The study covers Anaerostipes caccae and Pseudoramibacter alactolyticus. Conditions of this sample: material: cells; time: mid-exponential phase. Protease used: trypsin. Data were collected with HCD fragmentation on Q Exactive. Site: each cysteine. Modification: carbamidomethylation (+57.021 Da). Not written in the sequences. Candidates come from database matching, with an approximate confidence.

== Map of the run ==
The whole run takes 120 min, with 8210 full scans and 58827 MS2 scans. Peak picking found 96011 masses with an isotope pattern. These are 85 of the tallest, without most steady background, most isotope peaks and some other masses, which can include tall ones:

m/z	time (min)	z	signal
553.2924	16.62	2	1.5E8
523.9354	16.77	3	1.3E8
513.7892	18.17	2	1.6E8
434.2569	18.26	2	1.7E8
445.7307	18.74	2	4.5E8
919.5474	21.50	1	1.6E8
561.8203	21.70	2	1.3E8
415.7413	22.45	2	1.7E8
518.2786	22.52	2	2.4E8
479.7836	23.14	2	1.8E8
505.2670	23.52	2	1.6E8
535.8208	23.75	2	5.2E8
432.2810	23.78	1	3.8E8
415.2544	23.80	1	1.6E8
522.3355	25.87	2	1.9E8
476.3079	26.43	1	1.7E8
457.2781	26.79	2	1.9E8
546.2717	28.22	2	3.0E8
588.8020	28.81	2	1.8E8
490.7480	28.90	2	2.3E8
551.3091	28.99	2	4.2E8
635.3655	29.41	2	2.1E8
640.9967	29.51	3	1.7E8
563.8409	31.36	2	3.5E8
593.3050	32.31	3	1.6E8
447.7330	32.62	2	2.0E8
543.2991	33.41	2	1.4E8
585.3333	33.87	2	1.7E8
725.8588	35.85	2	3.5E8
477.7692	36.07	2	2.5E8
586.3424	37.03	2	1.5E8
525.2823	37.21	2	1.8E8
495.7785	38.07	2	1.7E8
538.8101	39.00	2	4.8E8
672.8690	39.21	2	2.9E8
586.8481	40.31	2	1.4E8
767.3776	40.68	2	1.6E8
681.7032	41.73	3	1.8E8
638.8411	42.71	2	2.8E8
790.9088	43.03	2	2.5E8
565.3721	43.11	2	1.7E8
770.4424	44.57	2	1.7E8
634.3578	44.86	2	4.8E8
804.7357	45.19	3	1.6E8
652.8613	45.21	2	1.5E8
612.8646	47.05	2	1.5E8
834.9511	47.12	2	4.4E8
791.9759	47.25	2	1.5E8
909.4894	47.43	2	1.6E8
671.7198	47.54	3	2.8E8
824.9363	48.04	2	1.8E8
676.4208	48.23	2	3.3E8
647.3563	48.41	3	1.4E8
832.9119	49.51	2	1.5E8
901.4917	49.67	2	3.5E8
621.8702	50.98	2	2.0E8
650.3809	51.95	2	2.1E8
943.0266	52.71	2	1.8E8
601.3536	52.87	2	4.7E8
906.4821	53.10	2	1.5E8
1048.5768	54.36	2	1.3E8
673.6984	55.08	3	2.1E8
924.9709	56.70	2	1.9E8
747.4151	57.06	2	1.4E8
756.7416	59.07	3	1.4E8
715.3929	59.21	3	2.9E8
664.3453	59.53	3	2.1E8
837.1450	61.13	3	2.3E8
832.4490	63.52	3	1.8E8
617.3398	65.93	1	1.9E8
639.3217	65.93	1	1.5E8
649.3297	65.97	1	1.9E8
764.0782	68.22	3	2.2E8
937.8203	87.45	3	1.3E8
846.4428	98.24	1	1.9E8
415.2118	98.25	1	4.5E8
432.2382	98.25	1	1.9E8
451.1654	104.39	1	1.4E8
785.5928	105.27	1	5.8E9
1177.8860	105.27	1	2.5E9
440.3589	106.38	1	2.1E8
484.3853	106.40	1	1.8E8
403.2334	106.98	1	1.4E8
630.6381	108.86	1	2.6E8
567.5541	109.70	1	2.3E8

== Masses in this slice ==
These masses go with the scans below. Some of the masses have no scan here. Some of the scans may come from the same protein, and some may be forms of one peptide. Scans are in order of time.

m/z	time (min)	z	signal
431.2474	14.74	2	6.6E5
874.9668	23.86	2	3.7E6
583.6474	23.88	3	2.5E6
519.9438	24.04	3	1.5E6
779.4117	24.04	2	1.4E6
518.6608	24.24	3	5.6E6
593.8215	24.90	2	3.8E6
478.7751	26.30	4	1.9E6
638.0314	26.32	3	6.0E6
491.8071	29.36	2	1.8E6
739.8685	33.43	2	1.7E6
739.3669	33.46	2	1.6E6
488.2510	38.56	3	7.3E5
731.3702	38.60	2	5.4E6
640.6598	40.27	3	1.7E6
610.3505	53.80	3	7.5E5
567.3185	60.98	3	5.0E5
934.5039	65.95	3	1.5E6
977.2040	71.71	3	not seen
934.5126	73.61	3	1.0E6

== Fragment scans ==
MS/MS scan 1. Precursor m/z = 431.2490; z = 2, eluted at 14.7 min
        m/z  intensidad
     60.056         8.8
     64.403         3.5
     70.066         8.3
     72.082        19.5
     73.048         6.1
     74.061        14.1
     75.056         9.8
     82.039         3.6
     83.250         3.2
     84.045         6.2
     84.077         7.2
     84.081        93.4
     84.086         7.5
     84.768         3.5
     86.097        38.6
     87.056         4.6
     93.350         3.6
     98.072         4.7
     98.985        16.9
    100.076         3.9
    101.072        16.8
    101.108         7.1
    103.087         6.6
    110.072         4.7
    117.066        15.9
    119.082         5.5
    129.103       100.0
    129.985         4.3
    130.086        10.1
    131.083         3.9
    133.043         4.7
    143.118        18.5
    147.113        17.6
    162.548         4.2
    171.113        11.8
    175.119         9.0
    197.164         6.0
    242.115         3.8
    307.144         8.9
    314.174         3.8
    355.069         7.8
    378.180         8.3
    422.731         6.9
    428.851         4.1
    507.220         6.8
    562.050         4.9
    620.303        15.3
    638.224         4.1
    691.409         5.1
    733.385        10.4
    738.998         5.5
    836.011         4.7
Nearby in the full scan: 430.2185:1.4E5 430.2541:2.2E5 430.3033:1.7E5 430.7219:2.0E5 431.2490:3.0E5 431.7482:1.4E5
Interpreted peaks:
- imm E-H2O, 84.05
- imm K-NH3, 84.08
- imm L/I, 86.10
- a1, 101.11
- y1-H2O, 129.10
- y1-NH3, 130.09
- imm C(cam), 133.04
- y1, 147.11
- y2, 307.14
- y3, 378.18
- parent-NH3(2+), 422.73
- y4, 507.22
- y5, 620.30
- y6, 733.39
Possible sequences: {"KLIEACK": "very strong"}

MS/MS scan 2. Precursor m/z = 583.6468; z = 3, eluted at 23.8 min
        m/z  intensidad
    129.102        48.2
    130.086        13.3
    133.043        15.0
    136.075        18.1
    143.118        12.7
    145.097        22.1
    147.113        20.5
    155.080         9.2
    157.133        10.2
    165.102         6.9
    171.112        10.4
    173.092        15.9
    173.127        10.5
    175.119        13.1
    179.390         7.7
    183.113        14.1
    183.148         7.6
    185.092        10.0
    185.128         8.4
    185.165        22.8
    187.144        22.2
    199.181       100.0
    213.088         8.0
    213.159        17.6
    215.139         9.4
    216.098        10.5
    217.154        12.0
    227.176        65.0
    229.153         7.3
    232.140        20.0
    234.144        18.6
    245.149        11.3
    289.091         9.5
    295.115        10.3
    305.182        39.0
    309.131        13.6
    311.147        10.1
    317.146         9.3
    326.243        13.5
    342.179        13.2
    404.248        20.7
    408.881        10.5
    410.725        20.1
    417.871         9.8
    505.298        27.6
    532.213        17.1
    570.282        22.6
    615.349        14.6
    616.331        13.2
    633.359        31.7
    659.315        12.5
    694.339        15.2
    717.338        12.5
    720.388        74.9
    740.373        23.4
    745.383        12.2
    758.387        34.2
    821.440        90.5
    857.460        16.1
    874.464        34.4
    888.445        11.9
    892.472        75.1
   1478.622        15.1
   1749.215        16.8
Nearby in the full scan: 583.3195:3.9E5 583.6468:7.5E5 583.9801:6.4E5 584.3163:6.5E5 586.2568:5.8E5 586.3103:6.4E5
Interpreted peaks:
- y1-H2O, 129.10
- y1-NH3, 130.09
- imm C(cam), 133.04
- internal VA-CO, 143.12
- internal AT-CO, 145.10
- y1, 147.11
- internal AT-H2O, 155.08
- internal VA, 171.11
- internal AT, 173.09
- internal IV-CO, 185.17
- a2, 199.18
- internal IV, 213.16
- internal SQ, 216.10
- b2, 227.18
- y2, 234.14
- y3, 305.18
- internal TSQ, 317.15
- b3, 326.24
- y4, 404.25
- y5, 505.30
- y6-H2O, 615.35
- y6-NH3, 616.33
- y6, 633.36
- y7, 720.39
- b8-H2O, 740.37
- b8, 758.39
- y8, 821.44
- b9, 857.46
- y9-H2O, 874.46
- y9, 892.47
Possible sequences: {"IIVACGSGVATSQTVASK": "very strong"}

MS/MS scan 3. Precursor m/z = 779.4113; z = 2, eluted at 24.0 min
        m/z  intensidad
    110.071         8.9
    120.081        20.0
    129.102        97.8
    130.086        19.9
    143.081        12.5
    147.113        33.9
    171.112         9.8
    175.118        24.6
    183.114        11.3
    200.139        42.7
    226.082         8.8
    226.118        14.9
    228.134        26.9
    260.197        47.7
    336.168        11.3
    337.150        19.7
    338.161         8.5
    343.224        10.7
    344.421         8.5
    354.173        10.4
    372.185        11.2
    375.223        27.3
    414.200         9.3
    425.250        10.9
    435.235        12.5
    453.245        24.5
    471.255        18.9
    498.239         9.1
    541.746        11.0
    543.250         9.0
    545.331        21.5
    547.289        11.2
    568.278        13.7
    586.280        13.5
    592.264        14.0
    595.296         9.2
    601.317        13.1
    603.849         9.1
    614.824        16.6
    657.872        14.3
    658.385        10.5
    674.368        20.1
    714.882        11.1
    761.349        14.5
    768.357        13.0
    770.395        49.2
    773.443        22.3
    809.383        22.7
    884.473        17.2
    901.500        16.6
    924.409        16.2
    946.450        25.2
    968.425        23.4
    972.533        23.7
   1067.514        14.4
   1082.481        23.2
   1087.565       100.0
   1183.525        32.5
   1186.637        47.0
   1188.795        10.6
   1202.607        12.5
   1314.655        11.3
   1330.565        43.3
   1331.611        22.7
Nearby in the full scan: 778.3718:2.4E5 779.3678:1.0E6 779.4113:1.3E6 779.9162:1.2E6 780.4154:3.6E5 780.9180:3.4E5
Interpreted peaks:
- y1-H2O, 129.10
- y1-NH3, 130.09
- y1, 147.11
- internal AV, 171.11
- internal QV-CO, 200.14
- b2-H2O, 226.08
- internal QV, 228.13
- y2, 260.20
- b3-H2O, 354.17
- b3, 372.19
- y3, 375.22
- internal VDAQ, 414.20
- b4-H2O, 453.25
- b4, 471.26
- b9-H2O(2+), 498.24
- y5, 545.33
- b5-H2O, 568.28
- b5, 586.28
- y12(2+), 657.87
- y6, 674.37
- y13(2+), 714.88
- b7-NH3, 768.36
- parent-H2O(2+), 770.40
- y7, 773.44
- y8-NH3, 884.47
- y8, 901.50
- y9, 972.53
- b10-NH3, 1067.51
- y10, 1087.57
- y11, 1186.64
Possible sequences: {"ENKVDAQVEAVDLK": "very strong"}

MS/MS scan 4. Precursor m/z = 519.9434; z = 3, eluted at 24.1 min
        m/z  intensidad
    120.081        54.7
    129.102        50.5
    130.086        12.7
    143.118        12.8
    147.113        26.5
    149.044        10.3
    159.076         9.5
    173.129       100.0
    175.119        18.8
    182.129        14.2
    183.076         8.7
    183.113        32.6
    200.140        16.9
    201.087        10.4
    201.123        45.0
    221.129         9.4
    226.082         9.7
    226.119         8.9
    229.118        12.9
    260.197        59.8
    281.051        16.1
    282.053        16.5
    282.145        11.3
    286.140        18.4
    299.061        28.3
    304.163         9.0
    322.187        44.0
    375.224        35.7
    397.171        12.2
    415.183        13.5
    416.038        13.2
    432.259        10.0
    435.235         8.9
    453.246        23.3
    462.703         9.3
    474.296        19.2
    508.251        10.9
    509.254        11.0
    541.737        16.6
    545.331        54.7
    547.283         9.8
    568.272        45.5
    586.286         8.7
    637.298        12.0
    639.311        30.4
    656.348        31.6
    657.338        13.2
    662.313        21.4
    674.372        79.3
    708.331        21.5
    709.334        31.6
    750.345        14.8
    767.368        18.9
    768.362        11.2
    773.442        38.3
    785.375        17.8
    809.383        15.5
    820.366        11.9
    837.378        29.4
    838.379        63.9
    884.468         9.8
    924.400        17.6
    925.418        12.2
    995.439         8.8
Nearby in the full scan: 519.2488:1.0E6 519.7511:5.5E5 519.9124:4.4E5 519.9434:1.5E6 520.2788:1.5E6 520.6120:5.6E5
The same neutral mass as scan 3, in a different charge state and at about the same time. Shared peaks include scan 3's b5, y1, y2, y3, y5, y6 and y7.
Interpreted peaks:
- y1-H2O, 129.10
- y1-NH3, 130.09
- y1, 147.11
- b2-H2O, 226.08
- y2, 260.20
- internal VDA, 286.14
- y3, 375.22
- internal EAVD, 415.18
- b4-H2O, 453.25
- y4, 474.30
- y5, 545.33
- b5-H2O, 568.27
- b5, 586.29
- b6-H2O, 639.31
- y6, 674.37
- b7-H2O, 767.37
- y7, 773.44
- b7, 785.38
- y8-NH3, 884.47
Possible sequences: {"ENKVDAQVEAVDLK": "very strong"}
Looks chimeric with: SLEAEADFR/2 at m/z 519.25, with y1 175.12, b2 201.12, y2 322.19, y4 508.25, y5 637.30, y6 708.33, y7 837.38

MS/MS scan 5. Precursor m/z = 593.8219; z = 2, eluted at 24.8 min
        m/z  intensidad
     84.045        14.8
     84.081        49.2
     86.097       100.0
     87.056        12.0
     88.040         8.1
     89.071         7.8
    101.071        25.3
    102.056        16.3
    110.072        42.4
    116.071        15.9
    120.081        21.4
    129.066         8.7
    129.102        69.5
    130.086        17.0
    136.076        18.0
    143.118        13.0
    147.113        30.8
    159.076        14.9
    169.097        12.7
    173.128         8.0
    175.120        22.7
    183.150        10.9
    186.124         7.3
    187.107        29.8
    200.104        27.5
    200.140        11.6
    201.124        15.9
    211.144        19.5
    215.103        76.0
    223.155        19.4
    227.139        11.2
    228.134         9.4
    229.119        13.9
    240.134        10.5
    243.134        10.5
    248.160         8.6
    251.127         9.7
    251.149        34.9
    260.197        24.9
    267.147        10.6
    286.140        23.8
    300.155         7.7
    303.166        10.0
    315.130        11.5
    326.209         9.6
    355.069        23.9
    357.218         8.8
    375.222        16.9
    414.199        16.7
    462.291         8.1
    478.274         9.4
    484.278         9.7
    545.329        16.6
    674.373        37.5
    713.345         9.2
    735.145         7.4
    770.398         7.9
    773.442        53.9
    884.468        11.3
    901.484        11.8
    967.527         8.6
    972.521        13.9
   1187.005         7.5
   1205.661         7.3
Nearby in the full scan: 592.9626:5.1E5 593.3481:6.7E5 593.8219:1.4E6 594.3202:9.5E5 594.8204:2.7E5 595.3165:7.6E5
Relative to scan 3, the neutral mass is about 371.18 Da lighter. Recurring here: that scan's y1, y2, y3, y5, y6 and y7. Shifted by that mass: scan 3's b5 to 215.10 (b2 here).
Interpreted peaks:
- imm E-H2O, 84.05
- imm K-NH3, 84.08
- imm L/I, 86.10
- imm D, 88.04
- imm Q, 101.07
- imm E, 102.06
- y1-H2O, 129.10
- y1-NH3, 130.09
- y1, 147.11
- a2, 187.11
- internal AQ, 200.10
- internal QV-CO, 200.14
- internal VE-CO, 201.12
- b2, 215.10
- internal QV, 228.13
- internal VE, 229.12
- y2, 260.20
- b3, 286.14
- internal VEA, 300.16
- internal DAQ, 315.13
- y3, 375.22
- b4, 414.20
- y5, 545.33
- y6, 674.37
- b7, 713.35
- y7, 773.44
- y8-NH3, 884.47
Possible sequences: {"VDAQVEAVDLK": "very strong"}

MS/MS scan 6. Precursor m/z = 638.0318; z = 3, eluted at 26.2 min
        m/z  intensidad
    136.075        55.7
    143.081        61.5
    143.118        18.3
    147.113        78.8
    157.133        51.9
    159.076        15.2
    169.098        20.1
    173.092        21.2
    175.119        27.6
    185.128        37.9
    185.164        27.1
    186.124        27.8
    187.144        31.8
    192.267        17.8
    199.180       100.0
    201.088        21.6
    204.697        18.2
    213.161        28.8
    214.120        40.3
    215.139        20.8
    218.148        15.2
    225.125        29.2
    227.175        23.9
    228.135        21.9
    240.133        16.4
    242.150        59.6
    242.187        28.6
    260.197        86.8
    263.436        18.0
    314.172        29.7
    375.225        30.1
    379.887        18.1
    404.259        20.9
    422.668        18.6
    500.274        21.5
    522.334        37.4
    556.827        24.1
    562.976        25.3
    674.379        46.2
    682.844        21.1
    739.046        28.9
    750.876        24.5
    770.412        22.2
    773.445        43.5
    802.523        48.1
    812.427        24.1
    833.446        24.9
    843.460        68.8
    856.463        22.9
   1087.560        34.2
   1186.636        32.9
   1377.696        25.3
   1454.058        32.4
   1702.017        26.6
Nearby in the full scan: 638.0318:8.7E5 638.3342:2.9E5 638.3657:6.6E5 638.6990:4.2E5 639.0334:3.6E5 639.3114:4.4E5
Compared with scan 4, this peptide measures about 354.27 Da heavier. Shared peaks include scan 4's y1, y2, y3, y6 and y7.
Interpreted peaks:
- y1, 147.11
- a2, 199.18
- b2, 227.18
- y2-H2O, 242.19
- y2, 260.20
- y3, 375.23
- b7-H2O(2+), 404.26
- y6, 674.38
- y14-H2O(2+), 770.41
- y7, 773.45
- y15(2+), 843.46
- y10, 1087.56
- y11, 1186.64
Possible sequences: {"LLKENKVDAQVEAVDLK": "very strong"}

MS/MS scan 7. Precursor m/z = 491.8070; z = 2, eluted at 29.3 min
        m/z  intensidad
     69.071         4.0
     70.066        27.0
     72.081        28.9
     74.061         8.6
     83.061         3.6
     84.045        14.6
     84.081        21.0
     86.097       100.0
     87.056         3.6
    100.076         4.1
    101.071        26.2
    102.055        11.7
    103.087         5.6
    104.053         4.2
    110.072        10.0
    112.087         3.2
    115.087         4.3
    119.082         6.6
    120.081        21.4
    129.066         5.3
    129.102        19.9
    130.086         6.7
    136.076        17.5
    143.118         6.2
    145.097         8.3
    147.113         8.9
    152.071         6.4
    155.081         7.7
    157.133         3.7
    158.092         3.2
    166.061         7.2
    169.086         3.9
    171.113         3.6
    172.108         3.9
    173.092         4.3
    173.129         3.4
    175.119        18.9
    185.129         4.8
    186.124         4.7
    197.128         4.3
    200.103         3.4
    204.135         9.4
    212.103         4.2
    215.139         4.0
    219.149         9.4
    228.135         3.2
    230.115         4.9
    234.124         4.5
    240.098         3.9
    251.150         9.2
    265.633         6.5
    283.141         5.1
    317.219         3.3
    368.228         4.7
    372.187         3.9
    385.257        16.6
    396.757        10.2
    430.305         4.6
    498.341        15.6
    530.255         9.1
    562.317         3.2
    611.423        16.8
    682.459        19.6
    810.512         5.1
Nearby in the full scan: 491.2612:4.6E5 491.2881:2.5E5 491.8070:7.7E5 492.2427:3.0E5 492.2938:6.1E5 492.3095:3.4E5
Interpreted peaks:
- imm P, 70.07
- imm T, 74.06
- imm Q-NH3, 84.05
- imm L/I, 86.10
- imm Q, 101.07
- imm R-NH3, 112.09
- a2, 145.10
- b2-H2O, 155.08
- y1-NH3, 158.09
- b2, 173.09
- y1, 175.12
- b3-H2O, 283.14
- y3-NH3, 368.23
- b4, 372.19
- y3, 385.26
- y4, 498.34
- y5, 611.42
- y6, 682.46
- y7, 810.51
Possible sequences: {"ATQAILPLR": "very strong"}

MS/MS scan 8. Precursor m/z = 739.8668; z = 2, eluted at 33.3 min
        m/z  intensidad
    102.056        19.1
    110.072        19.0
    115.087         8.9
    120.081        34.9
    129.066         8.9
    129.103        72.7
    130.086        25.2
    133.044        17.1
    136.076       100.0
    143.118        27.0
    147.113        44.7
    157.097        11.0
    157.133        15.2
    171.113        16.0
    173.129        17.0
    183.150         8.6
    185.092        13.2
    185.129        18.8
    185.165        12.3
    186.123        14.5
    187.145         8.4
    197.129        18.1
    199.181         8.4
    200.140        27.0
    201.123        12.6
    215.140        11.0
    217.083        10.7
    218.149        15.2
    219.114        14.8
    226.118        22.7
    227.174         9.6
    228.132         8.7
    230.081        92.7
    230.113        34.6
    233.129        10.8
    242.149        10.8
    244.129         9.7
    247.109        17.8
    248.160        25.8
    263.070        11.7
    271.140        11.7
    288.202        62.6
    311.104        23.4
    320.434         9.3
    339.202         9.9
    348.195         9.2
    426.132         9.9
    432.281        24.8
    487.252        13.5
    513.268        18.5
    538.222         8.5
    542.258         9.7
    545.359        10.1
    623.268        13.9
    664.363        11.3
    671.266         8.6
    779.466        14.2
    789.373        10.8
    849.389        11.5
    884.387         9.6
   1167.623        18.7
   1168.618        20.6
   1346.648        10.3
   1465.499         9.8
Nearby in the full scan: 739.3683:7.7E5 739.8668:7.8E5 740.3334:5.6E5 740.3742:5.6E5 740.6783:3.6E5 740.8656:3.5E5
Interpreted peaks:
- y1-H2O, 129.10
- y1-NH3, 130.09
- imm Y, 136.08
- y1, 147.11
- b2-CH4SO, 247.11
- y2, 248.16
- b2, 311.10
- b3, 426.13
- y4, 432.28
- y7, 779.47
- y11, 1167.62
- y11 isotope, 1168.62
Possible sequences: {"YM(+15.99)DSSVAYIAITK picked at isotope +1": "very strong"}

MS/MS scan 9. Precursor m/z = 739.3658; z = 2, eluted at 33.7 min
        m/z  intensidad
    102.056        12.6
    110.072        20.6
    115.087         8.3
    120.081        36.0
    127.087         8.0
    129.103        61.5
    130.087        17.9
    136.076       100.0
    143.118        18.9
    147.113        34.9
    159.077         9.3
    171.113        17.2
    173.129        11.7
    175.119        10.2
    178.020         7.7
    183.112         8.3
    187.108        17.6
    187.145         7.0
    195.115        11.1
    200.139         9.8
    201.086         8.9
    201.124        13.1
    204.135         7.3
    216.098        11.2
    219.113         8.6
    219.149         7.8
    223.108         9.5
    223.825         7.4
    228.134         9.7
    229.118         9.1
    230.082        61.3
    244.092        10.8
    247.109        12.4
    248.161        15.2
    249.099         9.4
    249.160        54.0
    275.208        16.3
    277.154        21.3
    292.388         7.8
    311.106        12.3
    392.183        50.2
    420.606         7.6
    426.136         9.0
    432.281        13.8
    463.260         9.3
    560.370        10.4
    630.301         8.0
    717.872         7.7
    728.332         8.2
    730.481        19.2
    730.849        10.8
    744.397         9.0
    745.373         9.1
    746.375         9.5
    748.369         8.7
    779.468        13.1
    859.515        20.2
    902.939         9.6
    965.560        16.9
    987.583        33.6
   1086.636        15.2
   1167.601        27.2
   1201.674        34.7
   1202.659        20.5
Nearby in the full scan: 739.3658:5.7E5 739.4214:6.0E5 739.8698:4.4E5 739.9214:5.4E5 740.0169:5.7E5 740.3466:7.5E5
Interpreted peaks:
- y1-H2O, 129.10
- y1-NH3, 130.09
- imm Y, 136.08
- y1, 147.11
- b2-CH4SO, 247.11
- y2, 248.16
- b2, 311.11
- b3, 426.14
- y4, 432.28
- parent-NH3(2+), 730.85
- y7, 779.47
- y9, 965.56
Possible sequences: {"YM(+15.99)DSSVAYIAITK": "very strong"}
Looks chimeric with: LYDVQEAVSVVKK/2 at m/z 739.42, with y2 275.21, b2 277.15, b3 392.18, y7 730.48, y9 987.58, y11 1201.67

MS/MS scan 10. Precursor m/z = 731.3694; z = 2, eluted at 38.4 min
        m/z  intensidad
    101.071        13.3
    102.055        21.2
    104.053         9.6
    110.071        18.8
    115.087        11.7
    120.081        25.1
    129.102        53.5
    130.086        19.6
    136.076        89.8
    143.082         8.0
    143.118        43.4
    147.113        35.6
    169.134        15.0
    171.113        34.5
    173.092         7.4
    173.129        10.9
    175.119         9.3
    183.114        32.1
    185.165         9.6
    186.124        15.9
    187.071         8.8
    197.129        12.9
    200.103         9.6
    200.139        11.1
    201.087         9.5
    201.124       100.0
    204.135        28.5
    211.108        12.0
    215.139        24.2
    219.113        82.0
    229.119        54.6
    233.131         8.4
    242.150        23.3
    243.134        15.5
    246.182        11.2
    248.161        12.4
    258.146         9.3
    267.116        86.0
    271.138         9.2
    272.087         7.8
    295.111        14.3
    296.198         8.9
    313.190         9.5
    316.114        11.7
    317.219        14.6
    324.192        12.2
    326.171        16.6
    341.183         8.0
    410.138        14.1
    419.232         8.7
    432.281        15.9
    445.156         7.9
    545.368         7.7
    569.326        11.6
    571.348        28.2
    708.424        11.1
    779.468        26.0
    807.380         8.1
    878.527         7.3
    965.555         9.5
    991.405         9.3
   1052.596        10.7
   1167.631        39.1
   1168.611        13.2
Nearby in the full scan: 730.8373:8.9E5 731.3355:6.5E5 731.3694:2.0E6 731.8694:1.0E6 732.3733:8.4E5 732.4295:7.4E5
Relative to scan 9, this peptide measures about 15.99 Da lighter. Recurring here: that scan's y1, y2, y4, y7 and y9. Moved by the same mass: scan 9's b2 to 295.11, b3 to 410.14.
Interpreted peaks:
- imm M, 104.05
- y1-H2O, 129.10
- y1-NH3, 130.09
- imm Y, 136.08
- y1, 147.11
- y2, 248.16
- internal SVA, 258.15
- a2, 267.12
- b2, 295.11
- b3, 410.14
- internal AYIA, 419.23
- y4, 432.28
- y5, 545.37
- y6, 708.42
- y7, 779.47
- y8, 878.53
- y9, 965.56
- y10, 1052.60
- y11, 1167.63
Possible sequences: {"YMDSSVAYIAITK": "very strong"}

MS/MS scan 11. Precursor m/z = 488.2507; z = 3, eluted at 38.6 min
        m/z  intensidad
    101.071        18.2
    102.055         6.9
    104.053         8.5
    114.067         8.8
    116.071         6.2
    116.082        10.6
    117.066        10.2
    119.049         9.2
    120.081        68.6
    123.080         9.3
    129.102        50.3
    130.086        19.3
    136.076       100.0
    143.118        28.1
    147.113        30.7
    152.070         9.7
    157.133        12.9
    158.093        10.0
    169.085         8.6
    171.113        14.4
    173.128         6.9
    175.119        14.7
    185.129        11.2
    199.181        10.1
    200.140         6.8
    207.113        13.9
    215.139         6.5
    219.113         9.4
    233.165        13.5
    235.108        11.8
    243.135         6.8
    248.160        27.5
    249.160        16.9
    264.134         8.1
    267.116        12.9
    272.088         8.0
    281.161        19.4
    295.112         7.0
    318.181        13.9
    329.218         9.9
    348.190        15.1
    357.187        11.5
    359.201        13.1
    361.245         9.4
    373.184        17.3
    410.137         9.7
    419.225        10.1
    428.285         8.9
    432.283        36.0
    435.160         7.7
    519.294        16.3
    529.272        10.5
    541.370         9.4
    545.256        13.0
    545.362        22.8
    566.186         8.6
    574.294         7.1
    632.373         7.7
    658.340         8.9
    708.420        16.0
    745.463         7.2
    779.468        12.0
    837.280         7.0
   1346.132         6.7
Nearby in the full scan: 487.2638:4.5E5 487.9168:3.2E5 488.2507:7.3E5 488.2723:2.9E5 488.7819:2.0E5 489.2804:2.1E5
Interpreted peaks:
- imm M, 104.05
- y2-NH3(2+), 116.07
- y1-H2O, 129.10
- y1-NH3, 130.09
- imm Y, 136.08
- y1, 147.11
- y2, 248.16
- a2, 267.12
- b2, 295.11
- internal AYI, 348.19
- y3, 361.25
- b3, 410.14
- y4, 432.28
- y5, 545.36
- b5-H2O, 566.19
- y6, 708.42
- y7, 779.47
Possible sequences: {"YMDSSVAYIAITK picked at isotope +1": "very strong"}

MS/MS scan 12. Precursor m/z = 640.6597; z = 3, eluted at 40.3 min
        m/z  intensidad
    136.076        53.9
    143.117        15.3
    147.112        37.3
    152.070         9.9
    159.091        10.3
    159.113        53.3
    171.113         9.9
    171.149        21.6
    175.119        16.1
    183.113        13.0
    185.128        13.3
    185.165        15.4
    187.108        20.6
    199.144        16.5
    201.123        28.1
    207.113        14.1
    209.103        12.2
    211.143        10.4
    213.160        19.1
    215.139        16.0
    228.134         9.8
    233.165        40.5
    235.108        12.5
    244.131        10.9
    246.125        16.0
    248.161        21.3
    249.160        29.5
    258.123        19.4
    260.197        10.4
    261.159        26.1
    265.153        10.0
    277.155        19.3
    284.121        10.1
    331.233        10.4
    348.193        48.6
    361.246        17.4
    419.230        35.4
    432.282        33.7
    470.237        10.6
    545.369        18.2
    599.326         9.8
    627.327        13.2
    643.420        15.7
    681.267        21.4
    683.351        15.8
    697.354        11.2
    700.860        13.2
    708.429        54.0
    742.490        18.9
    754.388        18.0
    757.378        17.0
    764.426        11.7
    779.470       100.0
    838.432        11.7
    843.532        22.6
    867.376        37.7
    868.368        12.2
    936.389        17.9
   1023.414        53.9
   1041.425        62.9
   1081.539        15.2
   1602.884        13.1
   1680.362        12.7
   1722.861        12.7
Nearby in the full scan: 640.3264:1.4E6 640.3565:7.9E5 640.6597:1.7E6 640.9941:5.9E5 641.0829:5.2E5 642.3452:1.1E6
Interpreted peaks:
- imm Y, 136.08
- internal VA-CO, 143.12
- y1, 147.11
- a2, 159.11
- internal VA, 171.11
- internal IA, 185.13
- b2, 187.11
- internal AY-CO, 207.11
- internal IT, 215.14
- internal AY, 235.11
- y2, 248.16
- internal YI-CO, 249.16
- internal YI, 277.16
- b3-H2O, 284.12
- internal AYI, 348.19
- y3, 361.25
- internal AYIA, 419.23
- y4, 432.28
- y5, 545.37
- y6, 708.43
- y7, 779.47
- b7, 867.38
- b8-H2O, 936.39
- b9-H2O, 1023.41
- b9, 1041.43
Possible sequences: {"SVDRYMDSSVAYIAITK picked at isotope +1": "very strong"}

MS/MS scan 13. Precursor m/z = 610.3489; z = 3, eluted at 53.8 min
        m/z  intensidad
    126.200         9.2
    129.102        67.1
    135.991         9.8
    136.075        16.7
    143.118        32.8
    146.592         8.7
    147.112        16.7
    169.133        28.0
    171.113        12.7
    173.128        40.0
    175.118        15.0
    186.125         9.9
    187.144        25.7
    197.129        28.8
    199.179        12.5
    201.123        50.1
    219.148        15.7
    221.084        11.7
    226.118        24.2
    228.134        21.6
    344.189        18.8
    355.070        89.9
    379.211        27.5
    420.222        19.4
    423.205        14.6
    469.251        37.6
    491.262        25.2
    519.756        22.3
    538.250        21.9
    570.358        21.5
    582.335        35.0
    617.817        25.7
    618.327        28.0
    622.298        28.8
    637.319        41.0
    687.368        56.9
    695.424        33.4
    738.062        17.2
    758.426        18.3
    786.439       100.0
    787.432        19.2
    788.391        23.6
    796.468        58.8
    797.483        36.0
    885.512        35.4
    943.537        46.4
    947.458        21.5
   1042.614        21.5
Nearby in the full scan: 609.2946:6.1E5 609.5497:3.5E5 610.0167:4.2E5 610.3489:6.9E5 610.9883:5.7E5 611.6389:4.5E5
Interpreted peaks:
- y1-H2O, 129.10
- y1, 147.11
- b2, 186.13
- b7(2+), 344.19
- internal LHAG, 379.21
- y5, 469.25
- y6, 582.34
- b7, 687.37
- y7, 695.42
- b8, 786.44
- y8, 796.47
- b9, 885.51
- y9, 943.54
- y10, 1042.61
Possible sequences: {"KGVSSVEVVFTILHAGGK picked at isotope +1": "very strong"}

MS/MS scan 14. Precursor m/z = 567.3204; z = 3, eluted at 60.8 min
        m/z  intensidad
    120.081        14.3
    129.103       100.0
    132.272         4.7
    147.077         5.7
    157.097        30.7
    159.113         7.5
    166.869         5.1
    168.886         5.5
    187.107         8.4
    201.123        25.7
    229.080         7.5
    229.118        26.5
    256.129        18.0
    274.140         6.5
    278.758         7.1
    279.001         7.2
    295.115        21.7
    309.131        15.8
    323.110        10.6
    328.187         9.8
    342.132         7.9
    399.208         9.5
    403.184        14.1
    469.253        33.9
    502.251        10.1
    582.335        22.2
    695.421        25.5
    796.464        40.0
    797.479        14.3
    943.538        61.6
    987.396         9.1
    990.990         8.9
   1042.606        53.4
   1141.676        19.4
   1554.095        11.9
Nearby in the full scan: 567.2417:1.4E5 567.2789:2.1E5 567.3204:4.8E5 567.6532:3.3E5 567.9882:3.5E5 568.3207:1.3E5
Interpreted peaks:
- imm F, 120.08
- a2, 129.10
- b2, 157.10
- y2-NH3, 187.11
- internal VE-CO, 201.12
- internal VE, 229.12
- internal VSS-H2O, 256.13
- internal VSS, 274.14
- internal VEV, 328.19
- internal SSVE, 403.18
- y5, 469.25
- y6, 582.34
- y7, 695.42
- y8, 796.46
- y9, 943.54
- y10, 1042.61
- y11, 1141.68
Possible sequences: {"GVSSVEVVFTILHAGGK": "very strong"}

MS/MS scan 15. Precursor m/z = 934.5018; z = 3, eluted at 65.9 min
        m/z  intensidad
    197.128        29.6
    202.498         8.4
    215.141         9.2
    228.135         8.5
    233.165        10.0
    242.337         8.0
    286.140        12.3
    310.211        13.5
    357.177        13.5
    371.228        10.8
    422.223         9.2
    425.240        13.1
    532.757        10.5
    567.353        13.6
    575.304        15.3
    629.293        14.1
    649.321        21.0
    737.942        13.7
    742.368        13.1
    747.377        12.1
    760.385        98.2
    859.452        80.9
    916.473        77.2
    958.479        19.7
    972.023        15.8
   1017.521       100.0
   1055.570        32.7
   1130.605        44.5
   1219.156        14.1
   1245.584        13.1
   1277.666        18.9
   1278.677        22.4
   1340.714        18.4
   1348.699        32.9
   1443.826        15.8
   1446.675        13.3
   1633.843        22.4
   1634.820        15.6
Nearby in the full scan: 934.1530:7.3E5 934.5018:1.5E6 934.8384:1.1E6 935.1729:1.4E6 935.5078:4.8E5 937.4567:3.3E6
Interpreted peaks:
- internal PV, 197.13
- internal LT, 215.14
- internal IN(+0.98)G, 286.14
- internal IPV, 310.21
- internal N(+0.98)GIA, 357.18
- y3-H2O, 371.23
- internal PVIN(+0.98), 425.24
- y5, 575.30
- b5, 649.32
- y7-H2O, 742.37
- y7, 760.39
- b7, 859.45
- y9, 916.47
- b18(2+), 972.02
- y10, 1017.52
- b9, 1055.57
- y11, 1130.61
- y12, 1277.67
- y24-NH3(2+), 1278.68
- b12, 1340.71
- y13, 1348.70
- y16, 1633.84
Possible sequences: {"IDKEYPIPVIN(+0.98)GIAFLTGVGQDAELK": "strong"}

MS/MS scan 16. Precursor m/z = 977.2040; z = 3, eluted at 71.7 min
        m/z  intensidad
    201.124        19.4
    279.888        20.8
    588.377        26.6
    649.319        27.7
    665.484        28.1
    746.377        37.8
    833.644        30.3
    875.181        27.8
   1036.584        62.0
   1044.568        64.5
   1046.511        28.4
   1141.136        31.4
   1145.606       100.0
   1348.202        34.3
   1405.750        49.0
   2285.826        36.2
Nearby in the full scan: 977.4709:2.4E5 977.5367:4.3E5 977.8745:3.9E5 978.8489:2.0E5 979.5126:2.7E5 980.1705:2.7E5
Compared with scan 15, the neutral mass is about 128.11 Da heavier. Recurring here: scan 15's b5. Shifted by that mass: that scan's y9 to 1044.57 (y10 here), y10 to 1145.61 (y11 here), y12 to 1405.75 (y13 here).
Interpreted peaks:
- a2, 201.12
- y5, 588.38
- b5, 649.32
- b6, 746.38
- y10, 1044.57
- y22(2+), 1141.14
- y11, 1145.61
- y13, 1405.75
Possible sequences: {"IDKEYPIPVIN(+0.98)GIAFLTGVGQDAELKK": "weak"}

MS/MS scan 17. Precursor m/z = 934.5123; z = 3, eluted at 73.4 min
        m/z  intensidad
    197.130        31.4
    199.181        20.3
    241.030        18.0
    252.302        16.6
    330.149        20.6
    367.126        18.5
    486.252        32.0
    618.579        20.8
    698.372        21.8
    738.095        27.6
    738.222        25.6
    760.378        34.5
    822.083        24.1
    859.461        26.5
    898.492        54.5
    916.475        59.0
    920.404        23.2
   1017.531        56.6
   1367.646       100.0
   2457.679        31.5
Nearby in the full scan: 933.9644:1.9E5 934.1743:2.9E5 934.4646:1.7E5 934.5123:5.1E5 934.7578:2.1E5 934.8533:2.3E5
Interpreted peaks:
- b4, 486.25
- y7, 760.38
- b7, 859.46
- y9, 916.48
- y10, 1017.53
Possible sequences: {"IDKEYPIPVINGIAFLTGVGQDAELK picked at isotope +1": "weak", "IDKEYPIPVIN(+0.98)GIAFLTGVGQDAELK": "very weak"}

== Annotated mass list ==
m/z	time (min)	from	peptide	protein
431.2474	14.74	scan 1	KLIEACK	PTS system, Lactose/Cellobiose specific IIB subunit (B0MFQ1)
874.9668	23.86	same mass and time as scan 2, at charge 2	IIVACGSGVATSQTVASK	PTS system, Lactose/Cellobiose specific IIB subunit (B0MFQ1)
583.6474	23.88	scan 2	IIVACGSGVATSQTVASK	PTS system, Lactose/Cellobiose specific IIB subunit (B0MFQ1)
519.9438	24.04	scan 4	ENKVDAQVEAVDLK	PTS system, Lactose/Cellobiose specific IIB subunit (B0MFQ1)
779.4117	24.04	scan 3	ENKVDAQVEAVDLK	PTS system, Lactose/Cellobiose specific IIB subunit (B0MFQ1)
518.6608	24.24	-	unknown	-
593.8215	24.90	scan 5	VDAQVEAVDLK	PTS system, Lactose/Cellobiose specific IIB subunit (B0MFQ1)
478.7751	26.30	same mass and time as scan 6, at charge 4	LLKENKVDAQVEAVDLK	PTS system, Lactose/Cellobiose specific IIB subunit (B0MFQ1)
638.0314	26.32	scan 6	LLKENKVDAQVEAVDLK	PTS system, Lactose/Cellobiose specific IIB subunit (B0MFQ1)
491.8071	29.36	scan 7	ATQAILPLR	gyrB
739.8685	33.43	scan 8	YM(+15.99)DSSVAYIAITK picked at isotope +1	PTS system, Lactose/Cellobiose specific IIB subunit (B0MFQ1)
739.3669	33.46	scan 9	YM(+15.99)DSSVAYIAITK	PTS system, Lactose/Cellobiose specific IIB subunit (B0MFQ1)
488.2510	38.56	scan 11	YMDSSVAYIAITK picked at isotope +1	PTS system, Lactose/Cellobiose specific IIB subunit (B0MFQ1)
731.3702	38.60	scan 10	YMDSSVAYIAITK	PTS system, Lactose/Cellobiose specific IIB subunit (B0MFQ1)
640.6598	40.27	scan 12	SVDRYMDSSVAYIAITK picked at isotope +1	PTS system, Lactose/Cellobiose specific IIB subunit (B0MFQ1)
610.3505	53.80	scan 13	KGVSSVEVVFTILHAGGK picked at isotope +1	gyrB
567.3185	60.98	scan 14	GVSSVEVVFTILHAGGK	gyrB
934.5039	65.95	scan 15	IDKEYPIPVIN(+0.98)GIAFLTGVGQDAELK	PTS system, Lactose/Cellobiose specific IIB subunit (B0MFQ1)
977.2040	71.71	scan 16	IDKEYPIPVIN(+0.98)GIAFLTGVGQDAELKK (uncertain)	PTS system, Lactose/Cellobiose specific IIB subunit (B0MFQ1), if the peptide is right
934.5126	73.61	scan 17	IDKEYPIPVINGIAFLTGVGQDAELK picked at isotope +1 (uncertain)	PTS system, Lactose/Cellobiose specific IIB subunit (B0MFQ1), if the peptide is right

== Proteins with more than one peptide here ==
- Scans 1, 2, 3, 4, 5, 6, 8, 9, 10, 11, 12 and 15: 8 peptides of PTS system, Lactose/Cellobiose specific IIB subunit (ANACAC_02150, B0MFQ1, Anaerostipes caccae). These scans cover residues 4-21 and 25-91 of its 91 residues. Scans 16 and 17 may belong here too.
- Scans 7, 13 and 14: 3 peptides of DNA gyrase subunit B (gyrB, B0MGR6, Anaerostipes caccae). These scans cover residues 89-106 and 443-451 of its 640 residues.